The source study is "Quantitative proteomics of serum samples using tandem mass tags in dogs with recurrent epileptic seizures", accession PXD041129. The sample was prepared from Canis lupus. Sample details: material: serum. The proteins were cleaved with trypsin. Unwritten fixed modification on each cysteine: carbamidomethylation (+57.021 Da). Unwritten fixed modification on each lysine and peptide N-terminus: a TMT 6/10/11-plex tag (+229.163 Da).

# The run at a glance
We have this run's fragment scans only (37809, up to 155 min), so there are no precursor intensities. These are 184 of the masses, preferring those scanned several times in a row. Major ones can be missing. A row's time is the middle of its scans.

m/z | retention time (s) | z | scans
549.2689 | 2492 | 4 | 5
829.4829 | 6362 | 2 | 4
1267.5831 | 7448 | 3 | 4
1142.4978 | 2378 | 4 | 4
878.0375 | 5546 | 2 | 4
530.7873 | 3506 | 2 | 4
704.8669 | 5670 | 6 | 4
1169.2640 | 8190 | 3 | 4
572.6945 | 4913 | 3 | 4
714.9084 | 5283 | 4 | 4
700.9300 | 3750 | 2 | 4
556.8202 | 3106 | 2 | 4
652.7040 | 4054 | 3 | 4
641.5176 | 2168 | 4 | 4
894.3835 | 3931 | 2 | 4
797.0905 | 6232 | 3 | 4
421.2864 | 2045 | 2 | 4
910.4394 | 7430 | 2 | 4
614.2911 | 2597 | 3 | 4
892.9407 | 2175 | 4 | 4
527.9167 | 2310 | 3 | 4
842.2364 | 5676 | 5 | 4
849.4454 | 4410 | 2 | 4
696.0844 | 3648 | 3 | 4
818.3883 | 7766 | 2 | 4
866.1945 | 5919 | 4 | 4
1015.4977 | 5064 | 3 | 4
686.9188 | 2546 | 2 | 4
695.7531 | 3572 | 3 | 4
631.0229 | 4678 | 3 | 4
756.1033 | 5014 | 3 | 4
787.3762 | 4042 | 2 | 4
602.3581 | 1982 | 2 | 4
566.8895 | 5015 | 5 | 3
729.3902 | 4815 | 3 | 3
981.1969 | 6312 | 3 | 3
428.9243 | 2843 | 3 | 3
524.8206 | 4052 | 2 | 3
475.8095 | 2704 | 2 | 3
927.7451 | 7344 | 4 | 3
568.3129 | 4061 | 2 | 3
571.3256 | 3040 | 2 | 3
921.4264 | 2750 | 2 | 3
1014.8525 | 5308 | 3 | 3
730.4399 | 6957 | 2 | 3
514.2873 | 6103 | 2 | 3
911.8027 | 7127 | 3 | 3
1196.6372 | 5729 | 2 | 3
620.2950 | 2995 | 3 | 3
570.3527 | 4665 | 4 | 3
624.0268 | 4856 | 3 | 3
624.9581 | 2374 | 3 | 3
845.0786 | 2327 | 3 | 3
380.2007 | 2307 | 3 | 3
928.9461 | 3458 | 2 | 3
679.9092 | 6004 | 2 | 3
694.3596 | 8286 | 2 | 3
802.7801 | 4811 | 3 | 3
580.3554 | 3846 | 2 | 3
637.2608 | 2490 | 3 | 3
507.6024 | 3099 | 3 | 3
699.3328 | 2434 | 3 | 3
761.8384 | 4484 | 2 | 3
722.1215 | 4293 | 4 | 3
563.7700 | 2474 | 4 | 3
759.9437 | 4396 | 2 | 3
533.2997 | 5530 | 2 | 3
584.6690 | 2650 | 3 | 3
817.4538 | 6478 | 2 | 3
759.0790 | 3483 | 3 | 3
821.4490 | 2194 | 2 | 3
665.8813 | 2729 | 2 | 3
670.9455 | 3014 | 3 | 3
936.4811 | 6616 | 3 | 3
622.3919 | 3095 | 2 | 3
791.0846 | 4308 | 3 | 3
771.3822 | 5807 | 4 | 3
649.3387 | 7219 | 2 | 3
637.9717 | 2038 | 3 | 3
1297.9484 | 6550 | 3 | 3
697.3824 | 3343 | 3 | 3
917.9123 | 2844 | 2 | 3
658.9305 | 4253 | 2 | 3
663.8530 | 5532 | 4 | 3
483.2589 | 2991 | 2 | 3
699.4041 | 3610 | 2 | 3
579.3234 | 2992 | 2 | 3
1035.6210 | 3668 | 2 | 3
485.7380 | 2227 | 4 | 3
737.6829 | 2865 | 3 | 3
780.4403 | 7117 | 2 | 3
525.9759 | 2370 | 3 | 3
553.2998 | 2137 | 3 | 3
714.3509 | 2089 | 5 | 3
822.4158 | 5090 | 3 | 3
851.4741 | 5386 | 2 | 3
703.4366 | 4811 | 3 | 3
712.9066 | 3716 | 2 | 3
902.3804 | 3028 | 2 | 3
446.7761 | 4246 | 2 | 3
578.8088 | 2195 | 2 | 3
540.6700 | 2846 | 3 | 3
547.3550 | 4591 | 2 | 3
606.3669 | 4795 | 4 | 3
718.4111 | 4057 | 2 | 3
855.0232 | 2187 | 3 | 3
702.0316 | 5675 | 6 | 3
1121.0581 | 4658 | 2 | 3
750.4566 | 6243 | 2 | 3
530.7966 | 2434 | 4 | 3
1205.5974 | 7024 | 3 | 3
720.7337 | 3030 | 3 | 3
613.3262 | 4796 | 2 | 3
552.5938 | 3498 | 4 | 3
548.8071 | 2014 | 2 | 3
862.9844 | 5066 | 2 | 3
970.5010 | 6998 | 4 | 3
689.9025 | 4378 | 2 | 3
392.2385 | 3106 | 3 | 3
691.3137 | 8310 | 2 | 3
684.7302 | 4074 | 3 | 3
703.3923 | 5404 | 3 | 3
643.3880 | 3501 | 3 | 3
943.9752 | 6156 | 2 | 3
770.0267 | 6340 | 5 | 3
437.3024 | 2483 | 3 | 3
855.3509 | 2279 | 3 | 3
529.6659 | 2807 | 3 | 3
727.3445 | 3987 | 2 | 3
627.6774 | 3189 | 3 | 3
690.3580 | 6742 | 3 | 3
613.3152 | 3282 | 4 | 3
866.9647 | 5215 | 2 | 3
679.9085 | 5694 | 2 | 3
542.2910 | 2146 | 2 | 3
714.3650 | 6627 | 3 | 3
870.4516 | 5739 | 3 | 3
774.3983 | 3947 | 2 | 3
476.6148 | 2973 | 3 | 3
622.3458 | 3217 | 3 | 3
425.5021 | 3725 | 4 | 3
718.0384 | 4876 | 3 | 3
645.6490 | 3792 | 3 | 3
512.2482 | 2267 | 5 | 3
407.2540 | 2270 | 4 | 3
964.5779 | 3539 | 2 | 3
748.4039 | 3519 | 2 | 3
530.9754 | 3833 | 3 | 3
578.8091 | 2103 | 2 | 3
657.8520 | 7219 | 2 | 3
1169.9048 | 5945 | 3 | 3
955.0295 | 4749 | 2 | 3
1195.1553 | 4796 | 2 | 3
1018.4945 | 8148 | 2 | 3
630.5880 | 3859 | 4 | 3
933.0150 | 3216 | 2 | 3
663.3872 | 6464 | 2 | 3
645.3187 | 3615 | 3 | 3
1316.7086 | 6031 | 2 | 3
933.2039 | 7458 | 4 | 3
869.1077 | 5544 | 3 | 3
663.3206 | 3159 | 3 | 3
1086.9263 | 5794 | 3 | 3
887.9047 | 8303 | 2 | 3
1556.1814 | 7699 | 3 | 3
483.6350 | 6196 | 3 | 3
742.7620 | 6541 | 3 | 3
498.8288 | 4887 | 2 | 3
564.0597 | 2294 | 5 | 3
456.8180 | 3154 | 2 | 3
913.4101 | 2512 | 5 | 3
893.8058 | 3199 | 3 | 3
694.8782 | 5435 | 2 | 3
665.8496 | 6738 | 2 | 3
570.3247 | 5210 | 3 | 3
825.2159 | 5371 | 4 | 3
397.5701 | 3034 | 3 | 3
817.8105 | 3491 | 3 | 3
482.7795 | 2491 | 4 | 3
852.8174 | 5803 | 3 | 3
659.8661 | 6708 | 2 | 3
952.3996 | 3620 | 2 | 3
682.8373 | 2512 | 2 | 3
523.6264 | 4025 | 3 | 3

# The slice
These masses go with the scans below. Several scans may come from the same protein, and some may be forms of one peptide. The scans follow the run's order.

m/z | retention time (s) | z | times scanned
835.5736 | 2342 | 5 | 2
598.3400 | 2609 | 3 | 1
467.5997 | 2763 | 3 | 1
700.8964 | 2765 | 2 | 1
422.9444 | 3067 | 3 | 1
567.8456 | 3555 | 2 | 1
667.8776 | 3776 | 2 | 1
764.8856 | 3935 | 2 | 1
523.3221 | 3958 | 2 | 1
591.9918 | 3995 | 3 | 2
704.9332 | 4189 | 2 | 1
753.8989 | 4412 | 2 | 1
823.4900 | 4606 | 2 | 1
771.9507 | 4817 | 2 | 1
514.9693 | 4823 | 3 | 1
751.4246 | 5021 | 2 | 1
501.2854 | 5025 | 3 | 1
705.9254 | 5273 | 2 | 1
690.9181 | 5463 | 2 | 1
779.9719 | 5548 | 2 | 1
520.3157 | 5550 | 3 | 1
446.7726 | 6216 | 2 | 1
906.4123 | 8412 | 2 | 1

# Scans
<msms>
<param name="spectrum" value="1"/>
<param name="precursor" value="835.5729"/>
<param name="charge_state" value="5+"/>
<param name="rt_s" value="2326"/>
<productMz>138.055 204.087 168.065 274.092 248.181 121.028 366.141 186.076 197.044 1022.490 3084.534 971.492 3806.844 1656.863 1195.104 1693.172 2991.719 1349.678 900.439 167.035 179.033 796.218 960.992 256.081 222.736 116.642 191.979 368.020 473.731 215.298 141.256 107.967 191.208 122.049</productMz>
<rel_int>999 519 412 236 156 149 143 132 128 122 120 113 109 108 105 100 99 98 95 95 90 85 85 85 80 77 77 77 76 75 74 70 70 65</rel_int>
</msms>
Peak labels: none made
Interpretation: not identified

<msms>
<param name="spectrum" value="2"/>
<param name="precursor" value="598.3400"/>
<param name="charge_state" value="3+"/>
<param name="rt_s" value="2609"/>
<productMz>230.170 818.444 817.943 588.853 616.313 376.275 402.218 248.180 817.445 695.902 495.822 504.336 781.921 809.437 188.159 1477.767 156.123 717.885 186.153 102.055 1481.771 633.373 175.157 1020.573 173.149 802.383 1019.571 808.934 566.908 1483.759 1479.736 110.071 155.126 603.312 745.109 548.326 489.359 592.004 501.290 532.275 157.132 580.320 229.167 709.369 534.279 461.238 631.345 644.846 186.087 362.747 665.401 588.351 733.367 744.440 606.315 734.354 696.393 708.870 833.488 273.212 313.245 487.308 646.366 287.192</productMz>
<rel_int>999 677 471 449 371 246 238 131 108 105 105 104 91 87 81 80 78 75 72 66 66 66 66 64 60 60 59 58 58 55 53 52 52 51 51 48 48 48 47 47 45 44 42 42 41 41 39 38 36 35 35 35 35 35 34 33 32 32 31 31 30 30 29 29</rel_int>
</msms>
Peak labels:
  376.28 y1
  504.34 y2
  487.31 y6^2
  696.39 y10^2
  287.19 b1
  402.22 b2
  606.32 b4
  709.37 b11^2
  802.38 b6-H2O
  102.06 imm E
  230.17 tag ion
Interpretation: GDGFVDEARLQK - uncertain

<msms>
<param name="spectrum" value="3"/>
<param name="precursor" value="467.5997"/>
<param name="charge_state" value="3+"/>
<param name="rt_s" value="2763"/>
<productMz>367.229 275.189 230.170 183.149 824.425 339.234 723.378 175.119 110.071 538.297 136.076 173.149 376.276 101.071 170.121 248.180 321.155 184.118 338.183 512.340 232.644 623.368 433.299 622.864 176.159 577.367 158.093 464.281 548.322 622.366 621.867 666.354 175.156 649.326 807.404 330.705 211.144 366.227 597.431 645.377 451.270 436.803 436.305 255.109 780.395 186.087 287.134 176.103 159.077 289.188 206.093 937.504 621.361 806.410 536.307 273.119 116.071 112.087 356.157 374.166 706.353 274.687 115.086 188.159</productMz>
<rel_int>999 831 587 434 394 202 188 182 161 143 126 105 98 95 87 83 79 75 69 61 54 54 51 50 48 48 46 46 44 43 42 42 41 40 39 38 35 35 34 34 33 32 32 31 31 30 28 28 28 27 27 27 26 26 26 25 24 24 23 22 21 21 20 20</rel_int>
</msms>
Peak labels:
  175.12 y1
  338.18 y2
  451.27 y3
  538.30 y4
  666.35 y5
  723.38 y6
  824.43 y7
  937.50 y8
  367.23 b1
  184.12 b1^2
  464.28 b2
  232.64 b2^2
  577.37 b3
  289.19 b3^2
  158.09 y1-NH3
  321.16 y2-NH3
  649.33 y5-NH3
  706.35 y6-NH3
  806.41 y7-H2O
  807.40 y7-NH3
  330.71 b4-H2O^2
  339.23 a1
  159.08 TG internal
  183.15 PI-CO internal
  186.09 GQ internal
  211.14 PI internal
  255.11 GQS-H2O internal
  273.12 GQS internal
  287.13 TGQ internal
  374.17 TGQS internal
  101.07 imm Q
  110.07 imm H
  112.09 imm R-NH3
  136.08 imm Y
  230.17 tag ion
Interpretation: HPITGQSLYR - secure

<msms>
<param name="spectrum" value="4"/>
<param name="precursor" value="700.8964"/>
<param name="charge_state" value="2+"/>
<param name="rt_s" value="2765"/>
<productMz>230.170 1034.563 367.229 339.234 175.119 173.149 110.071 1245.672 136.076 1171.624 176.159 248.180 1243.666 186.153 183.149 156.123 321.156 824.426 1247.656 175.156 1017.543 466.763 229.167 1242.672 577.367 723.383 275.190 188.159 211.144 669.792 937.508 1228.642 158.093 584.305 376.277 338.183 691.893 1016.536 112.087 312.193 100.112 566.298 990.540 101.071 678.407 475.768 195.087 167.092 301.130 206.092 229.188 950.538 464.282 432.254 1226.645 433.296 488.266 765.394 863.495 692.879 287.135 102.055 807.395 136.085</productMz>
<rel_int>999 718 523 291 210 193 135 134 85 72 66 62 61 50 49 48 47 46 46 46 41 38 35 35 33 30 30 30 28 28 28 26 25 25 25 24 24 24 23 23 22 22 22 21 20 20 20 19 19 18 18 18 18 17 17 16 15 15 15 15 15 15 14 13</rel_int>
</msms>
Same neutral mass as scan 3, at another charge and at about the same time. The peaks in common include that scan's b1, b2, b3, y1, y2, y6, y7 and y8.
Peak labels:
  175.12 y1
  338.18 y2
  723.38 y6
  824.43 y7
  937.51 y8
  1034.56 y9
  367.23 b1
  464.28 b2
  577.37 b3
  678.41 b4
  863.50 b6
  432.25 b6^2
  475.77 b7^2
  158.09 y1-NH3
  321.16 y2-NH3
  807.40 y7-NH3
  1017.54 y9-NH3
  466.76 b7-H2O^2
  339.23 a1
  691.89 prec-H2O^2
  183.15 PI-CO internal
  211.14 PI internal
  287.14 TGQ internal
  312.19 PIT internal
  584.31 PITGQS internal
  101.07 imm Q
  110.07 imm H
  112.09 imm R-NH3
  136.08 imm Y
  230.17 tag ion
Interpretation: HPITGQSLYR - secure

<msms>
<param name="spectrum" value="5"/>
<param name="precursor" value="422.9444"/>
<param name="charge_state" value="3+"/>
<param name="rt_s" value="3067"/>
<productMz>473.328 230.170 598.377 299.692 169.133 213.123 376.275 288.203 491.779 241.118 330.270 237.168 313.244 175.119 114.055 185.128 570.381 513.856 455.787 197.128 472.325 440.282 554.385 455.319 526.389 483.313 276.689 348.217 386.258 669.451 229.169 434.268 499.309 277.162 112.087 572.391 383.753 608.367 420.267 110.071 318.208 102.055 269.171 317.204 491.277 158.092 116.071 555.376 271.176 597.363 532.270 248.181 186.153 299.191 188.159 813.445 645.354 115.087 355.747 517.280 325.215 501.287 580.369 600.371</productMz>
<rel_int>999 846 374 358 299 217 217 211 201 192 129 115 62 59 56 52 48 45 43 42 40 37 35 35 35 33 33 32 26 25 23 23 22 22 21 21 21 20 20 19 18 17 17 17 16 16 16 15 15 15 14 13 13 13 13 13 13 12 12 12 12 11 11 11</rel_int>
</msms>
Peak labels:
  376.28 y1
  473.33 y2
  237.17 y2^2
  570.38 y3
  669.45 y4
  499.31 b3
  598.38 b4
  455.32 y2-H2O
  580.37 b4-H2O
  230.17 tag ion
Interpretation: TPAVVPPK - secure

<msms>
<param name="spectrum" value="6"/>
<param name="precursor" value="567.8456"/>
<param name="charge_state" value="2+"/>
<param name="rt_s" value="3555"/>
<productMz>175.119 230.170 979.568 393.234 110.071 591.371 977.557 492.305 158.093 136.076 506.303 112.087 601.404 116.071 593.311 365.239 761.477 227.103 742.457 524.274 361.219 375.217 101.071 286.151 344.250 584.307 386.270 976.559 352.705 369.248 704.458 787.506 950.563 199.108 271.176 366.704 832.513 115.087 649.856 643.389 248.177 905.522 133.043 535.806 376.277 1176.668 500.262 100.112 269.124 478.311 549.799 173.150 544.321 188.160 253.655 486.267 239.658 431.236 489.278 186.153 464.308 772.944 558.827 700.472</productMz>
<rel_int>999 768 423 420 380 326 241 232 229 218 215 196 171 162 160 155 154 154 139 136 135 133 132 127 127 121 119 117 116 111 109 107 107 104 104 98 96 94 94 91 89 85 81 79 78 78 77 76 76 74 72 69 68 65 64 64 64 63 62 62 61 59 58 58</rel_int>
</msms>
Peak labels:
  175.12 y1
  431.24 y4
  544.32 y5
  643.39 y6
  742.46 y7
  393.23 b1
  492.31 b2
  591.37 b3
  704.46 b4
  761.48 b5
  832.51 b6
  158.09 y1-NH3
  286.15 y2-NH3
  365.24 a1
  464.31 a2
  369.25 VVIG internal
  101.07 imm Q
  112.09 imm R-NH3
  136.08 imm Y
  230.17 tag ion
Interpretation: YVVIGAQR - secure

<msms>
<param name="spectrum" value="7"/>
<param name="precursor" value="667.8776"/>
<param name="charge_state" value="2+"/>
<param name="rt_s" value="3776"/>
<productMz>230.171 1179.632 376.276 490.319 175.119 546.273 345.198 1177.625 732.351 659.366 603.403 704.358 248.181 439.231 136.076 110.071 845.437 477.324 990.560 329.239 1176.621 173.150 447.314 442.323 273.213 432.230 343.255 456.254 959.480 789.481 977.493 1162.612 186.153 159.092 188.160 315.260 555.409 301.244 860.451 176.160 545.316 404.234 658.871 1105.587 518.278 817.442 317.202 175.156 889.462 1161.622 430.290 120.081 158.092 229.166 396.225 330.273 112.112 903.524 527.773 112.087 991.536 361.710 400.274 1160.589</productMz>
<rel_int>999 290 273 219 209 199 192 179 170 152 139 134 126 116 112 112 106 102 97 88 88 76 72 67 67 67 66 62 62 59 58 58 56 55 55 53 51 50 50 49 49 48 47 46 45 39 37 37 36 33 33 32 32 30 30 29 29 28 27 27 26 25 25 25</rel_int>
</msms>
Peak labels:
  376.28 y1
  490.32 y2
  603.40 y3
  789.48 y4
  903.52 y5
  990.56 y6
  345.20 b1
  432.23 b2
  546.27 b3
  732.35 b4
  845.44 b5
  959.48 b6
  317.20 a1
  404.23 a2
  518.28 a3
  704.36 a4
  817.44 a5
  658.87 prec-H2O^2
  659.37 prec-NH3^2
  159.09 imm W
  230.17 tag ion
Interpretation: DSNWINK - secure

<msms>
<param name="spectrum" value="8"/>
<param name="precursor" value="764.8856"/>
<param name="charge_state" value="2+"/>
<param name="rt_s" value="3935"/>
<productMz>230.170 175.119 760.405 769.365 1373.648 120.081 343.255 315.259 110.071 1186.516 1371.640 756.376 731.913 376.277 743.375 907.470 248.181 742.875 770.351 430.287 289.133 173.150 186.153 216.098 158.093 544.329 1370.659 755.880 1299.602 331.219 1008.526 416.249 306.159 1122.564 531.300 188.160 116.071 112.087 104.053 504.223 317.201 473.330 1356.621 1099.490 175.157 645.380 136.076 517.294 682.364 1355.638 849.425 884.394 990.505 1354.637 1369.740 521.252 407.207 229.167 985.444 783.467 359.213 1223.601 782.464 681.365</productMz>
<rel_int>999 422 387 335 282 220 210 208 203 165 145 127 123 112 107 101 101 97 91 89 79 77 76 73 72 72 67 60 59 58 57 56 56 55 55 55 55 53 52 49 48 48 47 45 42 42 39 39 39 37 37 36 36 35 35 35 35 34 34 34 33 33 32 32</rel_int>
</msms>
Peak labels:
  175.12 y1
  306.16 y2
  407.21 y3
  521.25 y4
  769.37 y6
  884.39 y7
  985.44 y8
  1099.49 y9
  1186.52 y10
  343.26 b1
  430.29 b2
  544.33 b3
  645.38 b4
  760.41 b5
  907.47 b6
  1008.53 b7
  1122.56 b8
  1223.60 b9
  1354.64 b10
  158.09 y1-NH3
  289.13 y2-NH3
  504.22 y4-NH3
  743.38 b5-NH3
  990.51 b7-H2O
  315.26 a1
  755.88 prec-H2O^2
  756.38 prec-NH3^2
  216.10 NT internal
  104.05 imm M
  112.09 imm R-NH3
  120.08 imm F
  230.17 tag ion
  1355.64 b10 M+1
Interpretation: LSNTDFTNTMR - secure

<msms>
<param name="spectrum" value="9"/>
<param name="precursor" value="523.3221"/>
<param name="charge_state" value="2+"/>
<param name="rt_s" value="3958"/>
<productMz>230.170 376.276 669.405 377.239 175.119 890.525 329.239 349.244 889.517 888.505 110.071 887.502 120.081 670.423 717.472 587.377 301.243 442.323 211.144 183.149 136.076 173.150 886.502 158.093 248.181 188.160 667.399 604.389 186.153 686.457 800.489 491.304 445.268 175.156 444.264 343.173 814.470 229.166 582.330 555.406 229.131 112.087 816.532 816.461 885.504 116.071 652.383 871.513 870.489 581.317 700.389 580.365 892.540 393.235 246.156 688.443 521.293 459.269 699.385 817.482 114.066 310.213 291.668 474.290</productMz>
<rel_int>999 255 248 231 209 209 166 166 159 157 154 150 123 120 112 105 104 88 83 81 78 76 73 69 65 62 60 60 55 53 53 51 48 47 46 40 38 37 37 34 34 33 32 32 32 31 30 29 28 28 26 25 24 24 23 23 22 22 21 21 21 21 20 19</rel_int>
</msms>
Peak labels:
  175.12 y1
  246.16 y2
  459.27 y4
  669.41 y6
  377.24 b1
  474.29 b2
  587.38 b3
  800.49 b5
  158.09 y1-NH3
  229.13 y2-NH3
  343.17 y3-NH3
  652.38 y6-NH3
  349.24 a1
  310.21 PIV internal
  112.09 imm R-NH3
  120.08 imm F
  230.17 tag ion
Interpretation: FPIVNAR - secure

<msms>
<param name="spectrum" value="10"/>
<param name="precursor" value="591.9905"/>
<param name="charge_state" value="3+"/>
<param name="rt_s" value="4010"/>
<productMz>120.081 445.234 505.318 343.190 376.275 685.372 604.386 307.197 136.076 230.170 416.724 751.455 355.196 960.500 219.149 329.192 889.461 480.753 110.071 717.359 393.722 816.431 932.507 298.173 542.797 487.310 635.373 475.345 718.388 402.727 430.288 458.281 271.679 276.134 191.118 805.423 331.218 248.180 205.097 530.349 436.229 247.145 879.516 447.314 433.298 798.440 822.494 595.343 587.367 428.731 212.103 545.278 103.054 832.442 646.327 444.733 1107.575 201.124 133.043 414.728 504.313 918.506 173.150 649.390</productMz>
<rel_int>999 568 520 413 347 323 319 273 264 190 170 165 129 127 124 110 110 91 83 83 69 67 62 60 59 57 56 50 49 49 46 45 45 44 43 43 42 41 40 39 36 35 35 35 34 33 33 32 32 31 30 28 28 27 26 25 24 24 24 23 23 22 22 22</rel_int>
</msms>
Peak labels:
  718.39 y6
  805.42 y7
  918.51 y8
  458.28 b2
  595.34 b3
  298.17 b3^2
  355.20 b4^2
  428.73 b5^2
  430.29 a2
  110.07 imm H
  120.08 imm F
  136.08 imm Y
  230.17 tag ion
Interpretation: VEHNFLSPYVSPR - probable

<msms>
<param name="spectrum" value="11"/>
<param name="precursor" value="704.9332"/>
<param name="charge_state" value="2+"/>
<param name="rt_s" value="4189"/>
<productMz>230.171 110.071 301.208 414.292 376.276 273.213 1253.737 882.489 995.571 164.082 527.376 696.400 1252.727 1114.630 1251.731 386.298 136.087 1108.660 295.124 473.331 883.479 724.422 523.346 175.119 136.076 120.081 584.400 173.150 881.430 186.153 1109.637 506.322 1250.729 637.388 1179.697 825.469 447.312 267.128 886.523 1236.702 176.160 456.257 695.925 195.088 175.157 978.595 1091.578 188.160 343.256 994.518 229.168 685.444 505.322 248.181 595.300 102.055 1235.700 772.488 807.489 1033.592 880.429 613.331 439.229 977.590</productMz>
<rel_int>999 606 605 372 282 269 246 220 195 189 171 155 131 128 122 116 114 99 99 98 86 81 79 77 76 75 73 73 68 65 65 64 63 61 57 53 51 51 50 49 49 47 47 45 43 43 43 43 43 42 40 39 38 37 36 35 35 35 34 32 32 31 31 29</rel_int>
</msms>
Peak labels:
  376.28 y1
  523.35 y2
  637.39 y3
  724.42 y4
  825.47 y5
  882.49 y6
  995.57 y7
  1108.66 y8
  301.21 b1
  414.29 b2
  527.38 b3
  584.40 b4
  685.44 b5
  886.52 b7
  1033.59 b8
  506.32 y2-NH3
  273.21 a1
  386.30 a2
  695.93 prec-H2O^2
  120.08 imm F
  230.17 tag ion
Interpretation: AILGTSNFK - secure

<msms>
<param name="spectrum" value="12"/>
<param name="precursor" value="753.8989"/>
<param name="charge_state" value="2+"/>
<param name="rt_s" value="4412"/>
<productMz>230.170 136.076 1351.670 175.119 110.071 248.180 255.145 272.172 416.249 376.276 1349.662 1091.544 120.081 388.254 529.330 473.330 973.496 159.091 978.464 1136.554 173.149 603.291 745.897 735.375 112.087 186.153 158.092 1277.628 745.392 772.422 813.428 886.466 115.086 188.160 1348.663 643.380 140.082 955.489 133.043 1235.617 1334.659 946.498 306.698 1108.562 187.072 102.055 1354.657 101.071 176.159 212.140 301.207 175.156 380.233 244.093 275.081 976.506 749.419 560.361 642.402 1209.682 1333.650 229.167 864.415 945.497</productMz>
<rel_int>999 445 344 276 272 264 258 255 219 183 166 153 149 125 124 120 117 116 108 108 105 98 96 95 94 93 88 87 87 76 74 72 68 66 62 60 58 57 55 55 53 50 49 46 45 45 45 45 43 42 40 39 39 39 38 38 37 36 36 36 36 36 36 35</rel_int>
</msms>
Peak labels:
  175.12 y1
  272.17 y2
  735.38 y6
  864.42 y7
  978.46 y8
  1091.54 y9
  416.25 b1
  529.33 b2
  643.38 b3
  772.42 b4
  886.47 b5
  973.50 b6
  1136.55 b7
  1235.62 b8
  158.09 y1-NH3
  255.15 y2-NH3
  955.49 b6-H2O
  388.25 a1
  945.50 a6
  1108.56 a7
  745.39 prec-NH3^2
  102.06 imm E
  112.09 imm R-NH3
  136.08 imm Y
  159.09 imm W
  230.17 tag ion
  745.90 prec-NH3^2 M+1
Interpretation: WLNENSYVPR - secure

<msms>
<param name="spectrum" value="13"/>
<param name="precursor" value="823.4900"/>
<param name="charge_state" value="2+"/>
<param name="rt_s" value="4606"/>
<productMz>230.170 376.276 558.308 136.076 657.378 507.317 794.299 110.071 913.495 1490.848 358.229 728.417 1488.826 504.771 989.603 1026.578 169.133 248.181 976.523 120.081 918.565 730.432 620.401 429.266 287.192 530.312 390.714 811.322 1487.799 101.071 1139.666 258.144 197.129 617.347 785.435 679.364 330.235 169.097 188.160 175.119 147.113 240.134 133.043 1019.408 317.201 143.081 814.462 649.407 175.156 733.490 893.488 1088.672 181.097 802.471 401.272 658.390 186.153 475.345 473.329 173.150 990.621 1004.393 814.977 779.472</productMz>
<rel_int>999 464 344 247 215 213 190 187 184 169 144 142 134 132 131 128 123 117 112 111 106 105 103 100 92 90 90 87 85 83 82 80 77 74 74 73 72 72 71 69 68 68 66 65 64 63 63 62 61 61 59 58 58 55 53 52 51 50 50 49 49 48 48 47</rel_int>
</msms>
Peak labels:
  376.28 y1
  507.32 y2
  620.40 y3
  733.49 y4
  918.57 y6
  989.60 y7
  1088.67 y8
  287.19 b1
  358.23 b2
  429.27 b3
  558.31 b4
  657.38 b5
  728.42 b6
  785.44 b7
  913.50 b8
  1026.58 b9
  1139.67 b10
  330.24 a2
  401.27 a3
  530.31 a4
  814.98 prec-NH3^2
  101.07 imm Q
  230.17 tag ion
Interpretation: GAAEVAGQLIMK - secure

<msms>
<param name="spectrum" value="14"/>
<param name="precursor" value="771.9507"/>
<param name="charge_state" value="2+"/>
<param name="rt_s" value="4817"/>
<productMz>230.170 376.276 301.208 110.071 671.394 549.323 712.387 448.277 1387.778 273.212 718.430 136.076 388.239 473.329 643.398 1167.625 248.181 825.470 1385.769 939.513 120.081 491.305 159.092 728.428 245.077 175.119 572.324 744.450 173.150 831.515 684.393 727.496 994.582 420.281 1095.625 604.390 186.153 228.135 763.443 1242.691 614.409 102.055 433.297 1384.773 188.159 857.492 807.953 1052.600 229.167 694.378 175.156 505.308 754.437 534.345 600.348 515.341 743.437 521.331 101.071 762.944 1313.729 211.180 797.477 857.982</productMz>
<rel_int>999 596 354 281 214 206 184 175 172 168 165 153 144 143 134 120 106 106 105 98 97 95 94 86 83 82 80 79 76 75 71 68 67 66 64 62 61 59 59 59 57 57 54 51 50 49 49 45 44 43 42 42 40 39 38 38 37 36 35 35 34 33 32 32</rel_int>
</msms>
Peak labels:
  376.28 y1
  491.31 y2
  604.39 y3
  718.43 y4
  831.52 y5
  994.58 y6
  1095.63 y7
  1242.69 y8
  301.21 b1
  448.28 b2
  549.32 b3
  712.39 b4
  825.47 b5
  939.51 b6
  1052.60 b7
  1167.63 b8
  694.38 b4-H2O
  273.21 a1
  420.28 a2
  521.33 a3
  684.39 a4
  797.48 a5
  762.94 prec-H2O^2
  763.44 prec-NH3^2
  228.14 IN internal
  120.08 imm F
  136.08 imm Y
  230.17 tag ion
Interpretation: AFTYINLDK - secure

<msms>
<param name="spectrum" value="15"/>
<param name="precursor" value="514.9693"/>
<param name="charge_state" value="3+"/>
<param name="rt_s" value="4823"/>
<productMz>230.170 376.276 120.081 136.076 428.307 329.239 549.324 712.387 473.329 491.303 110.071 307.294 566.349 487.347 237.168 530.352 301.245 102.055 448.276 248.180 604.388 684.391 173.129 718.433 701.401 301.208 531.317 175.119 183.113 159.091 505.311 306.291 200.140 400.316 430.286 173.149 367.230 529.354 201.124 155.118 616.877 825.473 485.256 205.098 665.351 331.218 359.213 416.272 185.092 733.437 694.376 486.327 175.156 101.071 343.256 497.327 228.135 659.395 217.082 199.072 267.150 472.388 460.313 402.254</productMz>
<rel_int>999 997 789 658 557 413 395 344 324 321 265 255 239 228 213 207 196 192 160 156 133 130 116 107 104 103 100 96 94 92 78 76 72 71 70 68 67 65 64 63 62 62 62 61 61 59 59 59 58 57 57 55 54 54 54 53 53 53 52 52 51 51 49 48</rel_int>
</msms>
The same neutral mass as scan 14, at another charge and at about the same time. The peaks in common include scan 14's b2, b3, b4, b5, y1, y2, y3 and y4.
Peak labels:
  376.28 y1
  491.30 y2
  604.39 y3
  718.43 y4
  301.21 b1
  448.28 b2
  549.32 b3
  712.39 b4
  825.47 b5
  701.40 y4-NH3
  531.32 b3-H2O
  694.38 b4-H2O
  684.39 a4
  120.08 imm F
  136.08 imm Y
  230.17 tag ion
Interpretation: AFTYINLDK - secure

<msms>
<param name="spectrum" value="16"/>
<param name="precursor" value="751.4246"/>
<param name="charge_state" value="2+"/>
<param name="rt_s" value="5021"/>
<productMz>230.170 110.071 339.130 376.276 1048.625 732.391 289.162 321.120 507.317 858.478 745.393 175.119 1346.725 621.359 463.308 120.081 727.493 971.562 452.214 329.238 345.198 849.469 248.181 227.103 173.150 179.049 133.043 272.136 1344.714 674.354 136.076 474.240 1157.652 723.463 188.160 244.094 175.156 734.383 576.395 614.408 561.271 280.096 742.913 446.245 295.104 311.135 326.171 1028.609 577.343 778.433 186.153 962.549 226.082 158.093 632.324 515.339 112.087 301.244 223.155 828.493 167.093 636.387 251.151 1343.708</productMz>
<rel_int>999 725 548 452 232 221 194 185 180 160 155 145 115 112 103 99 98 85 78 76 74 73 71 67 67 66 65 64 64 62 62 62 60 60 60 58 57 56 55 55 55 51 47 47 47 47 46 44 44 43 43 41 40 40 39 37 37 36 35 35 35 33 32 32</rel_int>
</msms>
Peak labels:
  175.12 y1
  289.16 y2
  828.49 y7
  1028.61 y9
  1157.65 y10
  345.20 b1
  474.24 b2
  561.27 b3
  674.35 b4
  745.39 b5
  858.48 b6
  971.56 b7
  158.09 y1-NH3
  272.14 y2-NH3
  446.25 a2
  742.91 prec-NH3^2
  112.09 imm R-NH3
  230.17 tag ion
Interpretation: DESLALLIENR - secure

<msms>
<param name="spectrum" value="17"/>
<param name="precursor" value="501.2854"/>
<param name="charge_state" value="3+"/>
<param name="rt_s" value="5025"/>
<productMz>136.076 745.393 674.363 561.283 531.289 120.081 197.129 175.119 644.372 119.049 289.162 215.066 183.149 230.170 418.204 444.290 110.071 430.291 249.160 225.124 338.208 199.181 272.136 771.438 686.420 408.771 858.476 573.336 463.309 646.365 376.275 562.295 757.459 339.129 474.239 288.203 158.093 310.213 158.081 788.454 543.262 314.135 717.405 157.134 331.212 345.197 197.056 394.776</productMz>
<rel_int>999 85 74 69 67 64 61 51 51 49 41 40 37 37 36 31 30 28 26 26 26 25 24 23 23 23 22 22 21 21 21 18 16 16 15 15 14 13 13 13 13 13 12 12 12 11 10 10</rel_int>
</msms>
Same neutral mass as scan 16, in a different charge state and at about the same time. Recurring here: that scan's b1, b2, b4, b5, b6, y1 and y2.
Peak labels:
  175.12 y1
  289.16 y2
  418.20 y3
  531.29 y4
  644.37 y5
  757.46 y6
  345.20 b1
  474.24 b2
  674.36 b4
  745.39 b5
  858.48 b6
  158.09 y1-NH3
  272.14 y2-NH3
  543.26 b3-H2O
  646.37 a4
  230.17 tag ion
Interpretation: DESLALLIENR - secure

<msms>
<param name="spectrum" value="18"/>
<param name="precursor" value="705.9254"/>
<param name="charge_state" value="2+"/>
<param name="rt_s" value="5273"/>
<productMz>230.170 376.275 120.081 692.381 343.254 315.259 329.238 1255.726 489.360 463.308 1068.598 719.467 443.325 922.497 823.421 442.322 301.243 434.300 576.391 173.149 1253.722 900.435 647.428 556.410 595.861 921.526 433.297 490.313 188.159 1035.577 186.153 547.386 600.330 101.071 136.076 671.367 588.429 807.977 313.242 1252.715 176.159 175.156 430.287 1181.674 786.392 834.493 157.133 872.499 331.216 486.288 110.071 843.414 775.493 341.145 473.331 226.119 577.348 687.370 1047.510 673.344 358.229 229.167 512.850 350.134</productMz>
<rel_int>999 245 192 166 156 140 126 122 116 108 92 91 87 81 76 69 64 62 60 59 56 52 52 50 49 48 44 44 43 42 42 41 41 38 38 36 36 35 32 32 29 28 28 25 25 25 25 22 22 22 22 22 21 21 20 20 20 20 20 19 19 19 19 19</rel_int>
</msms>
Peak labels:
  376.28 y1
  489.36 y2
  588.43 y3
  719.47 y4
  834.49 y5
  921.53 y6
  1068.60 y7
  343.25 b1
  577.35 b3
  692.38 b4
  823.42 b5
  922.50 b6
  1035.58 b7
  315.26 a1
  350.13 FSD internal
  120.08 imm F
  230.17 tag ion
Interpretation: IFSDMVLK - secure

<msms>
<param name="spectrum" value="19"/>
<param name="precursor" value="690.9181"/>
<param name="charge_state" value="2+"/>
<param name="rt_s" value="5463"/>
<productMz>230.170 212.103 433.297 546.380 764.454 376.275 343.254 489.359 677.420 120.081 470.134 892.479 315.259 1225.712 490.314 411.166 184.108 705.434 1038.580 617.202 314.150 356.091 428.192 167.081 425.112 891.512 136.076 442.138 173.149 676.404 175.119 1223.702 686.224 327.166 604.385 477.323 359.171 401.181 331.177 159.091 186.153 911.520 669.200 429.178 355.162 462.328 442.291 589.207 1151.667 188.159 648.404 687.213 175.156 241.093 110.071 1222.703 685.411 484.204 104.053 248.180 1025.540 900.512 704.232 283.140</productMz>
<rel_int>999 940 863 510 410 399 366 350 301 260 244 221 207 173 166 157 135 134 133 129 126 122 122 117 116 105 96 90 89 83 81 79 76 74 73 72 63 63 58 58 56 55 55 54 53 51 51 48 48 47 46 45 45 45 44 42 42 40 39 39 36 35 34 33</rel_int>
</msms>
Peak labels:
  376.28 y1
  489.36 y2
  604.39 y3
  705.43 y4
  891.51 y5
  1038.58 y6
  343.25 b1
  676.40 b3
  892.48 b5
  315.26 a1
  462.33 a2
  648.40 a3
  120.08 imm F
  159.09 imm W
  230.17 tag ion
Interpretation: LFWTDLK - secure

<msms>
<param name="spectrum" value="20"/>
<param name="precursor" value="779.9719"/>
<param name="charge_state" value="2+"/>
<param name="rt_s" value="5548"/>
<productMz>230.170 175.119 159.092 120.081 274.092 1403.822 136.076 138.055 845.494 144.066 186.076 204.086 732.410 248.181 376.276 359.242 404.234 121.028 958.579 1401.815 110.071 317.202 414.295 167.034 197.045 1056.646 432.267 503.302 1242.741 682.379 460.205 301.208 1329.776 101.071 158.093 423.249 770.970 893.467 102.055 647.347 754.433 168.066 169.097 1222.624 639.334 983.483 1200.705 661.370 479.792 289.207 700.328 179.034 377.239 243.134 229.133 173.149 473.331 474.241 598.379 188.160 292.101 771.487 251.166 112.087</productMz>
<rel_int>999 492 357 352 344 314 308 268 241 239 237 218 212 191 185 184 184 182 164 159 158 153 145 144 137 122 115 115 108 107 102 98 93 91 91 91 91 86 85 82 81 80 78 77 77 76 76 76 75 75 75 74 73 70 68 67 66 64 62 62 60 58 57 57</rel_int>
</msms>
Peak labels:
  175.12 y1
  359.24 y3
  1056.65 y10
  1242.74 y12
  317.20 b1
  404.23 b2
  503.30 b3
  661.37 b5
  732.41 b6
  845.49 b7
  958.58 b8
  1200.71 b10
  158.09 y1-NH3
  229.13 y2-NH3
  289.21 a1
  770.97 prec-H2O^2
  102.06 imm E
  112.09 imm R-NH3
  230.17 tag ion
Interpretation: SSVGTALLLELAR - secure

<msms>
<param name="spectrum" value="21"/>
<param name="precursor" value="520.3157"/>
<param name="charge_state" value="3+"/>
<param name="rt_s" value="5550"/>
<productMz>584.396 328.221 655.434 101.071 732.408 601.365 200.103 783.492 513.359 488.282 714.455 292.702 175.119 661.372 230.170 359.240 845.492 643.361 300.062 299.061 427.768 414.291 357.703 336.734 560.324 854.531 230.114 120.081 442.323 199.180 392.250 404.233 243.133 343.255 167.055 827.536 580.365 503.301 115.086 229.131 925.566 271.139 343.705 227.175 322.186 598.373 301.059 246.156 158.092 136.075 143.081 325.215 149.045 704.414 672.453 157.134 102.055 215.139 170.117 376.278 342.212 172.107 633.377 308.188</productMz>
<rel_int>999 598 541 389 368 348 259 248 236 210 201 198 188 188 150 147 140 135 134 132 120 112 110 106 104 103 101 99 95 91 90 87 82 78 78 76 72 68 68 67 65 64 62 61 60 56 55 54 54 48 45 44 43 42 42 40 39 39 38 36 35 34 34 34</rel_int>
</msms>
The same neutral mass as scan 20, in a different charge state and at about the same time. Shared peaks include scan 20's b2, b3, b5, b6, b7, y1 and y3.
Peak labels:
  175.12 y1
  246.16 y2
  359.24 y3
  488.28 y4
  601.37 y5
  714.46 y6
  827.54 y7
  404.23 b2
  503.30 b3
  560.32 b4
  661.37 b5
  732.41 b6
  845.49 b7
  158.09 y1-NH3
  229.13 y2-NH3
  342.21 y3-NH3
  643.36 b5-H2O
  633.38 a5
  704.41 a6
  230.11 GTA internal
  102.06 imm E
  230.17 tag ion
Interpretation: SSVGTALLLELAR - secure

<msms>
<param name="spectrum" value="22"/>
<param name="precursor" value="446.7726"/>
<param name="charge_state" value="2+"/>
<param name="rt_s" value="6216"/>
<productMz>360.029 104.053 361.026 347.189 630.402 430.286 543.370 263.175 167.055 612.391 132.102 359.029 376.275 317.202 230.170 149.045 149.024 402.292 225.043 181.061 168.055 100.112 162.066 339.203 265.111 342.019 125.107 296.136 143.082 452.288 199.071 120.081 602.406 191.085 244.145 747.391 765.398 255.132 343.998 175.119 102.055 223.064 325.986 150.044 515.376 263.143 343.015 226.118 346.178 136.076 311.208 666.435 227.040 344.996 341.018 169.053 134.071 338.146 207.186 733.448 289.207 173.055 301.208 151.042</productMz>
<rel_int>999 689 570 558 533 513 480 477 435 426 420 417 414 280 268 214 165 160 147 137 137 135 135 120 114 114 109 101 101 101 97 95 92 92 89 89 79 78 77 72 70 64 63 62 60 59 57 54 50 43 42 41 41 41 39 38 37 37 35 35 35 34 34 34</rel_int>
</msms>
Peak labels: none made
Interpretation: unknown

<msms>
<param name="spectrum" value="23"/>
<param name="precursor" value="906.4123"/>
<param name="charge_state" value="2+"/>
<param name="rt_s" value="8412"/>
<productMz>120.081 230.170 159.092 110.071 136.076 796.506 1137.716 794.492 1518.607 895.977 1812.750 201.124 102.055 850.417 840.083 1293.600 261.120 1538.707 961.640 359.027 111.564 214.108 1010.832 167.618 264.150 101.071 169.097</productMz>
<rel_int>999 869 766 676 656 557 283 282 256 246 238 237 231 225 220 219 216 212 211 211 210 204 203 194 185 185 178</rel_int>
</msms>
Peak labels: none made
Interpretation: unknown

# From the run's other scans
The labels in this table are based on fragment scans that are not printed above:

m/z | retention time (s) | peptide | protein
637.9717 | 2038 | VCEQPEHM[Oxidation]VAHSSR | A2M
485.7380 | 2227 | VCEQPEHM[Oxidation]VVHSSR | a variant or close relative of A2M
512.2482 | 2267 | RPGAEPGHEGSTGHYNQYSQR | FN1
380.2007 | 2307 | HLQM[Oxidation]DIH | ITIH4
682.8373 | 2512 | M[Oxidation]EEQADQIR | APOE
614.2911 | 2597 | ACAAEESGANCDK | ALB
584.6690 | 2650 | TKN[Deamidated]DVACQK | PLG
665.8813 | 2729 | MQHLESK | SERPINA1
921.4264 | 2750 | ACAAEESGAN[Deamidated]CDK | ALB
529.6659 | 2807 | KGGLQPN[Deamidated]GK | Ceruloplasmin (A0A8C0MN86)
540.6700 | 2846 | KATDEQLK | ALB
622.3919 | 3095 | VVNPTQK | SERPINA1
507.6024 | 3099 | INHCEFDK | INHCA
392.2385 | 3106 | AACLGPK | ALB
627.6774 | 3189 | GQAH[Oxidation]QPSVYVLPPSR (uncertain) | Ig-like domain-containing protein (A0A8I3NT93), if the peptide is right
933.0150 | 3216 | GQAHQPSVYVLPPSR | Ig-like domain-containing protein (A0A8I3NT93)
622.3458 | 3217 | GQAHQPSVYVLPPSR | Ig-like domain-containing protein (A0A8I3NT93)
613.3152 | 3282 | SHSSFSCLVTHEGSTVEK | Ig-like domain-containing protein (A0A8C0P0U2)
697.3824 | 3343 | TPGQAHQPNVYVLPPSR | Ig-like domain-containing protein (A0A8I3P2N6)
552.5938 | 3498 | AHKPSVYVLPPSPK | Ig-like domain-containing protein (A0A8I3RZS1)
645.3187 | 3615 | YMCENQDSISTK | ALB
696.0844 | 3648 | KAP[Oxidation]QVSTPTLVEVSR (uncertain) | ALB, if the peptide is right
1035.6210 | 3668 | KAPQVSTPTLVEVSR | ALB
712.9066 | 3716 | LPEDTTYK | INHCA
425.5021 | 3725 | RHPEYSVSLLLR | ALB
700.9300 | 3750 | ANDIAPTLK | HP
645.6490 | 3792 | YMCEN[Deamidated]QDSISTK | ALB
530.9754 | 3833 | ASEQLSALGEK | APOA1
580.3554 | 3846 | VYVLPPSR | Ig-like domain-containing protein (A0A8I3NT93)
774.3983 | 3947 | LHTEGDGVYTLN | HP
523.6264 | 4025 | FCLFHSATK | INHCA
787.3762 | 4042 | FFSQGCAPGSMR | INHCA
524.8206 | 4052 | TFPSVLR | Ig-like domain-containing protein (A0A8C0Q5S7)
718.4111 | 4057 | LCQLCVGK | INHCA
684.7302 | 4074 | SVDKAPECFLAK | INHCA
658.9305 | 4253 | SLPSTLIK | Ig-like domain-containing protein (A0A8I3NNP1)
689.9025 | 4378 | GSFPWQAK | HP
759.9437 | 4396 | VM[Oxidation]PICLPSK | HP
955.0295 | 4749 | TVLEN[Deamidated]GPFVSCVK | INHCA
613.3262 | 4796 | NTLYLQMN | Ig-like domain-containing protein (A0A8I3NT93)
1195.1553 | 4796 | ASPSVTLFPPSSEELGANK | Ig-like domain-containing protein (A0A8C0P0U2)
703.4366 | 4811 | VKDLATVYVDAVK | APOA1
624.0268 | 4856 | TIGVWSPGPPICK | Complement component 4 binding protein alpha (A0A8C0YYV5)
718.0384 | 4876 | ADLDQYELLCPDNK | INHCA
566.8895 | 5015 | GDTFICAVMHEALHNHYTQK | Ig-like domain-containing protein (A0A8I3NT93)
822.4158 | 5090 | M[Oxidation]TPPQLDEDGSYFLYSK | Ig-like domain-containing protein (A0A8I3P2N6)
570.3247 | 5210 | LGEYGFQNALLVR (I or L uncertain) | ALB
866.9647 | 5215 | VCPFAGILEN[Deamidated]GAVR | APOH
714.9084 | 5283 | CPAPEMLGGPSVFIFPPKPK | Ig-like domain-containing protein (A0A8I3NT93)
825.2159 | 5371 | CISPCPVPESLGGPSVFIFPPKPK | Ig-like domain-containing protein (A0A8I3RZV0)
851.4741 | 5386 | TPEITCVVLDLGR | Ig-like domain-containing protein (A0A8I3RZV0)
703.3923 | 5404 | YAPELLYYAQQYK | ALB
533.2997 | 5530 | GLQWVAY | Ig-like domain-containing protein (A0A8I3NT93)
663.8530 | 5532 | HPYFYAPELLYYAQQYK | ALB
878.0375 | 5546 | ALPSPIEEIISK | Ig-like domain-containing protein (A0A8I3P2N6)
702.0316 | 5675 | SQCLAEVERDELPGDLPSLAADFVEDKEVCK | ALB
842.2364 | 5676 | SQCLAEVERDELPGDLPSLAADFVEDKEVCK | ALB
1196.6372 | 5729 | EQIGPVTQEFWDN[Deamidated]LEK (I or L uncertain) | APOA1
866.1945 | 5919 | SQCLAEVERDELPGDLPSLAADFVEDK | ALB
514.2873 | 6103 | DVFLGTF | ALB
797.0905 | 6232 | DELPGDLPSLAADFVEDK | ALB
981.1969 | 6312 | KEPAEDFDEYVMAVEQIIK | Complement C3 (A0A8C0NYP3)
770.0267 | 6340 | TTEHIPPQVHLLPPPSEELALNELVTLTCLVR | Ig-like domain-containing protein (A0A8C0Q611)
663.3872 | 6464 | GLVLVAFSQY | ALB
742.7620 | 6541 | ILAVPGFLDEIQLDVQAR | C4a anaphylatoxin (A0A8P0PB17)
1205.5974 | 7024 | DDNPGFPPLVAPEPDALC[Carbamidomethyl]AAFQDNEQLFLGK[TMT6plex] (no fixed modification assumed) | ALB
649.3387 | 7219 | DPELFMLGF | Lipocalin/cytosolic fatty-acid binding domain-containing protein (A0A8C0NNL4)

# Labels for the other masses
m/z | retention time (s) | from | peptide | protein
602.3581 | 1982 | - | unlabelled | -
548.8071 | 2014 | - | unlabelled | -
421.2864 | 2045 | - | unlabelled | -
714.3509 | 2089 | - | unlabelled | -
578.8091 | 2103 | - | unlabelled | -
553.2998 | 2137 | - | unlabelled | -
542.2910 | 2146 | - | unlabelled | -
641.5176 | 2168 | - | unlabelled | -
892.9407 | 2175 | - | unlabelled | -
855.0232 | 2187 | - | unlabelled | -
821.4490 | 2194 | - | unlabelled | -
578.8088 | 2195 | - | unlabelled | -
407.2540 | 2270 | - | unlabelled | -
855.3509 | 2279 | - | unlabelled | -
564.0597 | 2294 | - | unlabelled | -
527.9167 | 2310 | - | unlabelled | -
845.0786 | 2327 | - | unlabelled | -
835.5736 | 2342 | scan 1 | unlabelled | -
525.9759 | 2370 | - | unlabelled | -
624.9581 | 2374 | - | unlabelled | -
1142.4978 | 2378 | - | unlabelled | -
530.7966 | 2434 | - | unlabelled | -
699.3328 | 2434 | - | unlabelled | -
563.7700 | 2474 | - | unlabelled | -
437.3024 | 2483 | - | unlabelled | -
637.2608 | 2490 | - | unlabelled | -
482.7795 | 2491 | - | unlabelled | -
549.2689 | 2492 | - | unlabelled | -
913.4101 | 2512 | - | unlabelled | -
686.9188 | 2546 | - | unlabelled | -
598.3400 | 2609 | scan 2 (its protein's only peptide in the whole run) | GDGFVDEARLQK (only a guess) | SELENOV, if the peptide is right (rests on one peptide)
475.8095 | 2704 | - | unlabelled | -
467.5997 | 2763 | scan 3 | HPITGQSLYR | TFRC
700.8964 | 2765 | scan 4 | HPITGQSLYR | TFRC
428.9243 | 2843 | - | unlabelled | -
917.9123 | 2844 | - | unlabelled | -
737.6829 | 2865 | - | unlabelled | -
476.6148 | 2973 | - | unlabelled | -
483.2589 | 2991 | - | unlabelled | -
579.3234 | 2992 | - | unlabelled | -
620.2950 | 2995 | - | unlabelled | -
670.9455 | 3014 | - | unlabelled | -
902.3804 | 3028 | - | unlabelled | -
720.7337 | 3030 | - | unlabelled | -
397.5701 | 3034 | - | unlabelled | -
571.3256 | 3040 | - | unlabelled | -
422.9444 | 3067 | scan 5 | TPAVVPPK | SETX
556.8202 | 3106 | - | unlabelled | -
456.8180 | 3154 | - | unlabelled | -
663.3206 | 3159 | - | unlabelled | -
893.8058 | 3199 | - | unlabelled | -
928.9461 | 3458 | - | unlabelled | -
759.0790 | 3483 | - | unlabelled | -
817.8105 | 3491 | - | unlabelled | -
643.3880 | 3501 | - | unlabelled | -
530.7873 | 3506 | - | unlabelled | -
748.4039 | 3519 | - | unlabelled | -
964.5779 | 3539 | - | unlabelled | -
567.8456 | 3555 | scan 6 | YVVIGAQR | TFRC
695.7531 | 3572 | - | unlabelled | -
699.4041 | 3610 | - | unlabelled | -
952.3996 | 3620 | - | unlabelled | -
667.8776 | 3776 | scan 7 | DSNWINK | TFRC
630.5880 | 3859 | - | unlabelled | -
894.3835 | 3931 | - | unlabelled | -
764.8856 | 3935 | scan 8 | LSNTDFTNTMR | TFRC
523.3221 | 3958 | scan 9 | FPIVNAR | TFRC
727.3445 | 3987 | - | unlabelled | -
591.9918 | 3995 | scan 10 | VEHNFLSPYVSPR | TFRC
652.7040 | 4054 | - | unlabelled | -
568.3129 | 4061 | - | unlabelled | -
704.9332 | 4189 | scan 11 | AILGTSNFK | TFRC
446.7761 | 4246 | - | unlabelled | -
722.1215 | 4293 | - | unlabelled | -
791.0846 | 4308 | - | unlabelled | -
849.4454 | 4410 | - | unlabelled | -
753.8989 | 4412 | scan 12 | WLNENSYVPR | TFRC
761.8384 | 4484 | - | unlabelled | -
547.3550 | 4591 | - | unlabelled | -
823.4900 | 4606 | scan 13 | GAAEVAGQLIMK | TFRC
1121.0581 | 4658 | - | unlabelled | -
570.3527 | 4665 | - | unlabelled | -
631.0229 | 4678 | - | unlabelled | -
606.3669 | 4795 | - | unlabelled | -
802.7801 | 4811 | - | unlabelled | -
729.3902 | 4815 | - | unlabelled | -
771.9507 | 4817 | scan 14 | AFTYINLDK | TFRC
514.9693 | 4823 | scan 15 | AFTYINLDK | TFRC
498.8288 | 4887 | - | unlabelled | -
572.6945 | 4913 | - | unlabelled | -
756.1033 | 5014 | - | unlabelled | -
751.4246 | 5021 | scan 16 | DESLALLIENR | TFRC
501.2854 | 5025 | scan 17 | DESLALLIENR | TFRC
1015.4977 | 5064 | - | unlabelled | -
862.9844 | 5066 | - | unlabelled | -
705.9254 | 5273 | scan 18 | IFSDMVLK | TFRC
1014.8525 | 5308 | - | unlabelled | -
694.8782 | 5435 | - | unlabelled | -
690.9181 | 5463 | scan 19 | LFWTDLK | TFRC
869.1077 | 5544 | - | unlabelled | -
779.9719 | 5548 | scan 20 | SSVGTALLLELAR | TFRC
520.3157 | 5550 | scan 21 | SSVGTALLLELAR | TFRC
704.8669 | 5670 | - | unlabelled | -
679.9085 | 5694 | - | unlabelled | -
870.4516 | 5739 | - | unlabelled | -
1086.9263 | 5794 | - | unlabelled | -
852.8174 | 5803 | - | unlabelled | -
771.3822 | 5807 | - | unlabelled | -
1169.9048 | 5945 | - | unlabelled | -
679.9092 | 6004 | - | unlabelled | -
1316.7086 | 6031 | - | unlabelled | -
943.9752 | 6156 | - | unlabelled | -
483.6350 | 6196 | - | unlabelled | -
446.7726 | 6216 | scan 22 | unlabelled | -
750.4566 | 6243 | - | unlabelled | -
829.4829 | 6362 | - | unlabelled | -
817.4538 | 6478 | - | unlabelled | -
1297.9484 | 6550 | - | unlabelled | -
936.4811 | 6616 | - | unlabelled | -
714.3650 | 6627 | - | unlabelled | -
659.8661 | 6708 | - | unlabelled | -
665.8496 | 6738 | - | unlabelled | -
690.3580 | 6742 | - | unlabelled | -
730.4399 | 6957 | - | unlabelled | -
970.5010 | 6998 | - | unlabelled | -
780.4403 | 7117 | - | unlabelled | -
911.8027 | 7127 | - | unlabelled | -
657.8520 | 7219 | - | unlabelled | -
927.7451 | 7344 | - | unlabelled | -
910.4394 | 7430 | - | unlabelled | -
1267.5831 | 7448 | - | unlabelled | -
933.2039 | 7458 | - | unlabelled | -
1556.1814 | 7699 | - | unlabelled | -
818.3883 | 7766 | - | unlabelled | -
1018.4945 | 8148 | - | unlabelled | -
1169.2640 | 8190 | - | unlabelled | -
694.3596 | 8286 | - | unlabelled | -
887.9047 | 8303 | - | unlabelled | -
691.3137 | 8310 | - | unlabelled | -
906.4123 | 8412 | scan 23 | unlabelled | -

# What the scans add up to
- Scans 3, 4, 6, 7, 8, 9, 10, 11, 12, 13, 14, 15, 16, 17, 18, 19, 20 and 21: 14 peptides of Transferrin receptor protein 1 (TFRC, Q9GLD3). These scans cover residues 131-137, 144-164, 171-181, 298-304, 412-419, 429-449, 488-505, 525-541, 599-610 and 691-703 of its 770 residues.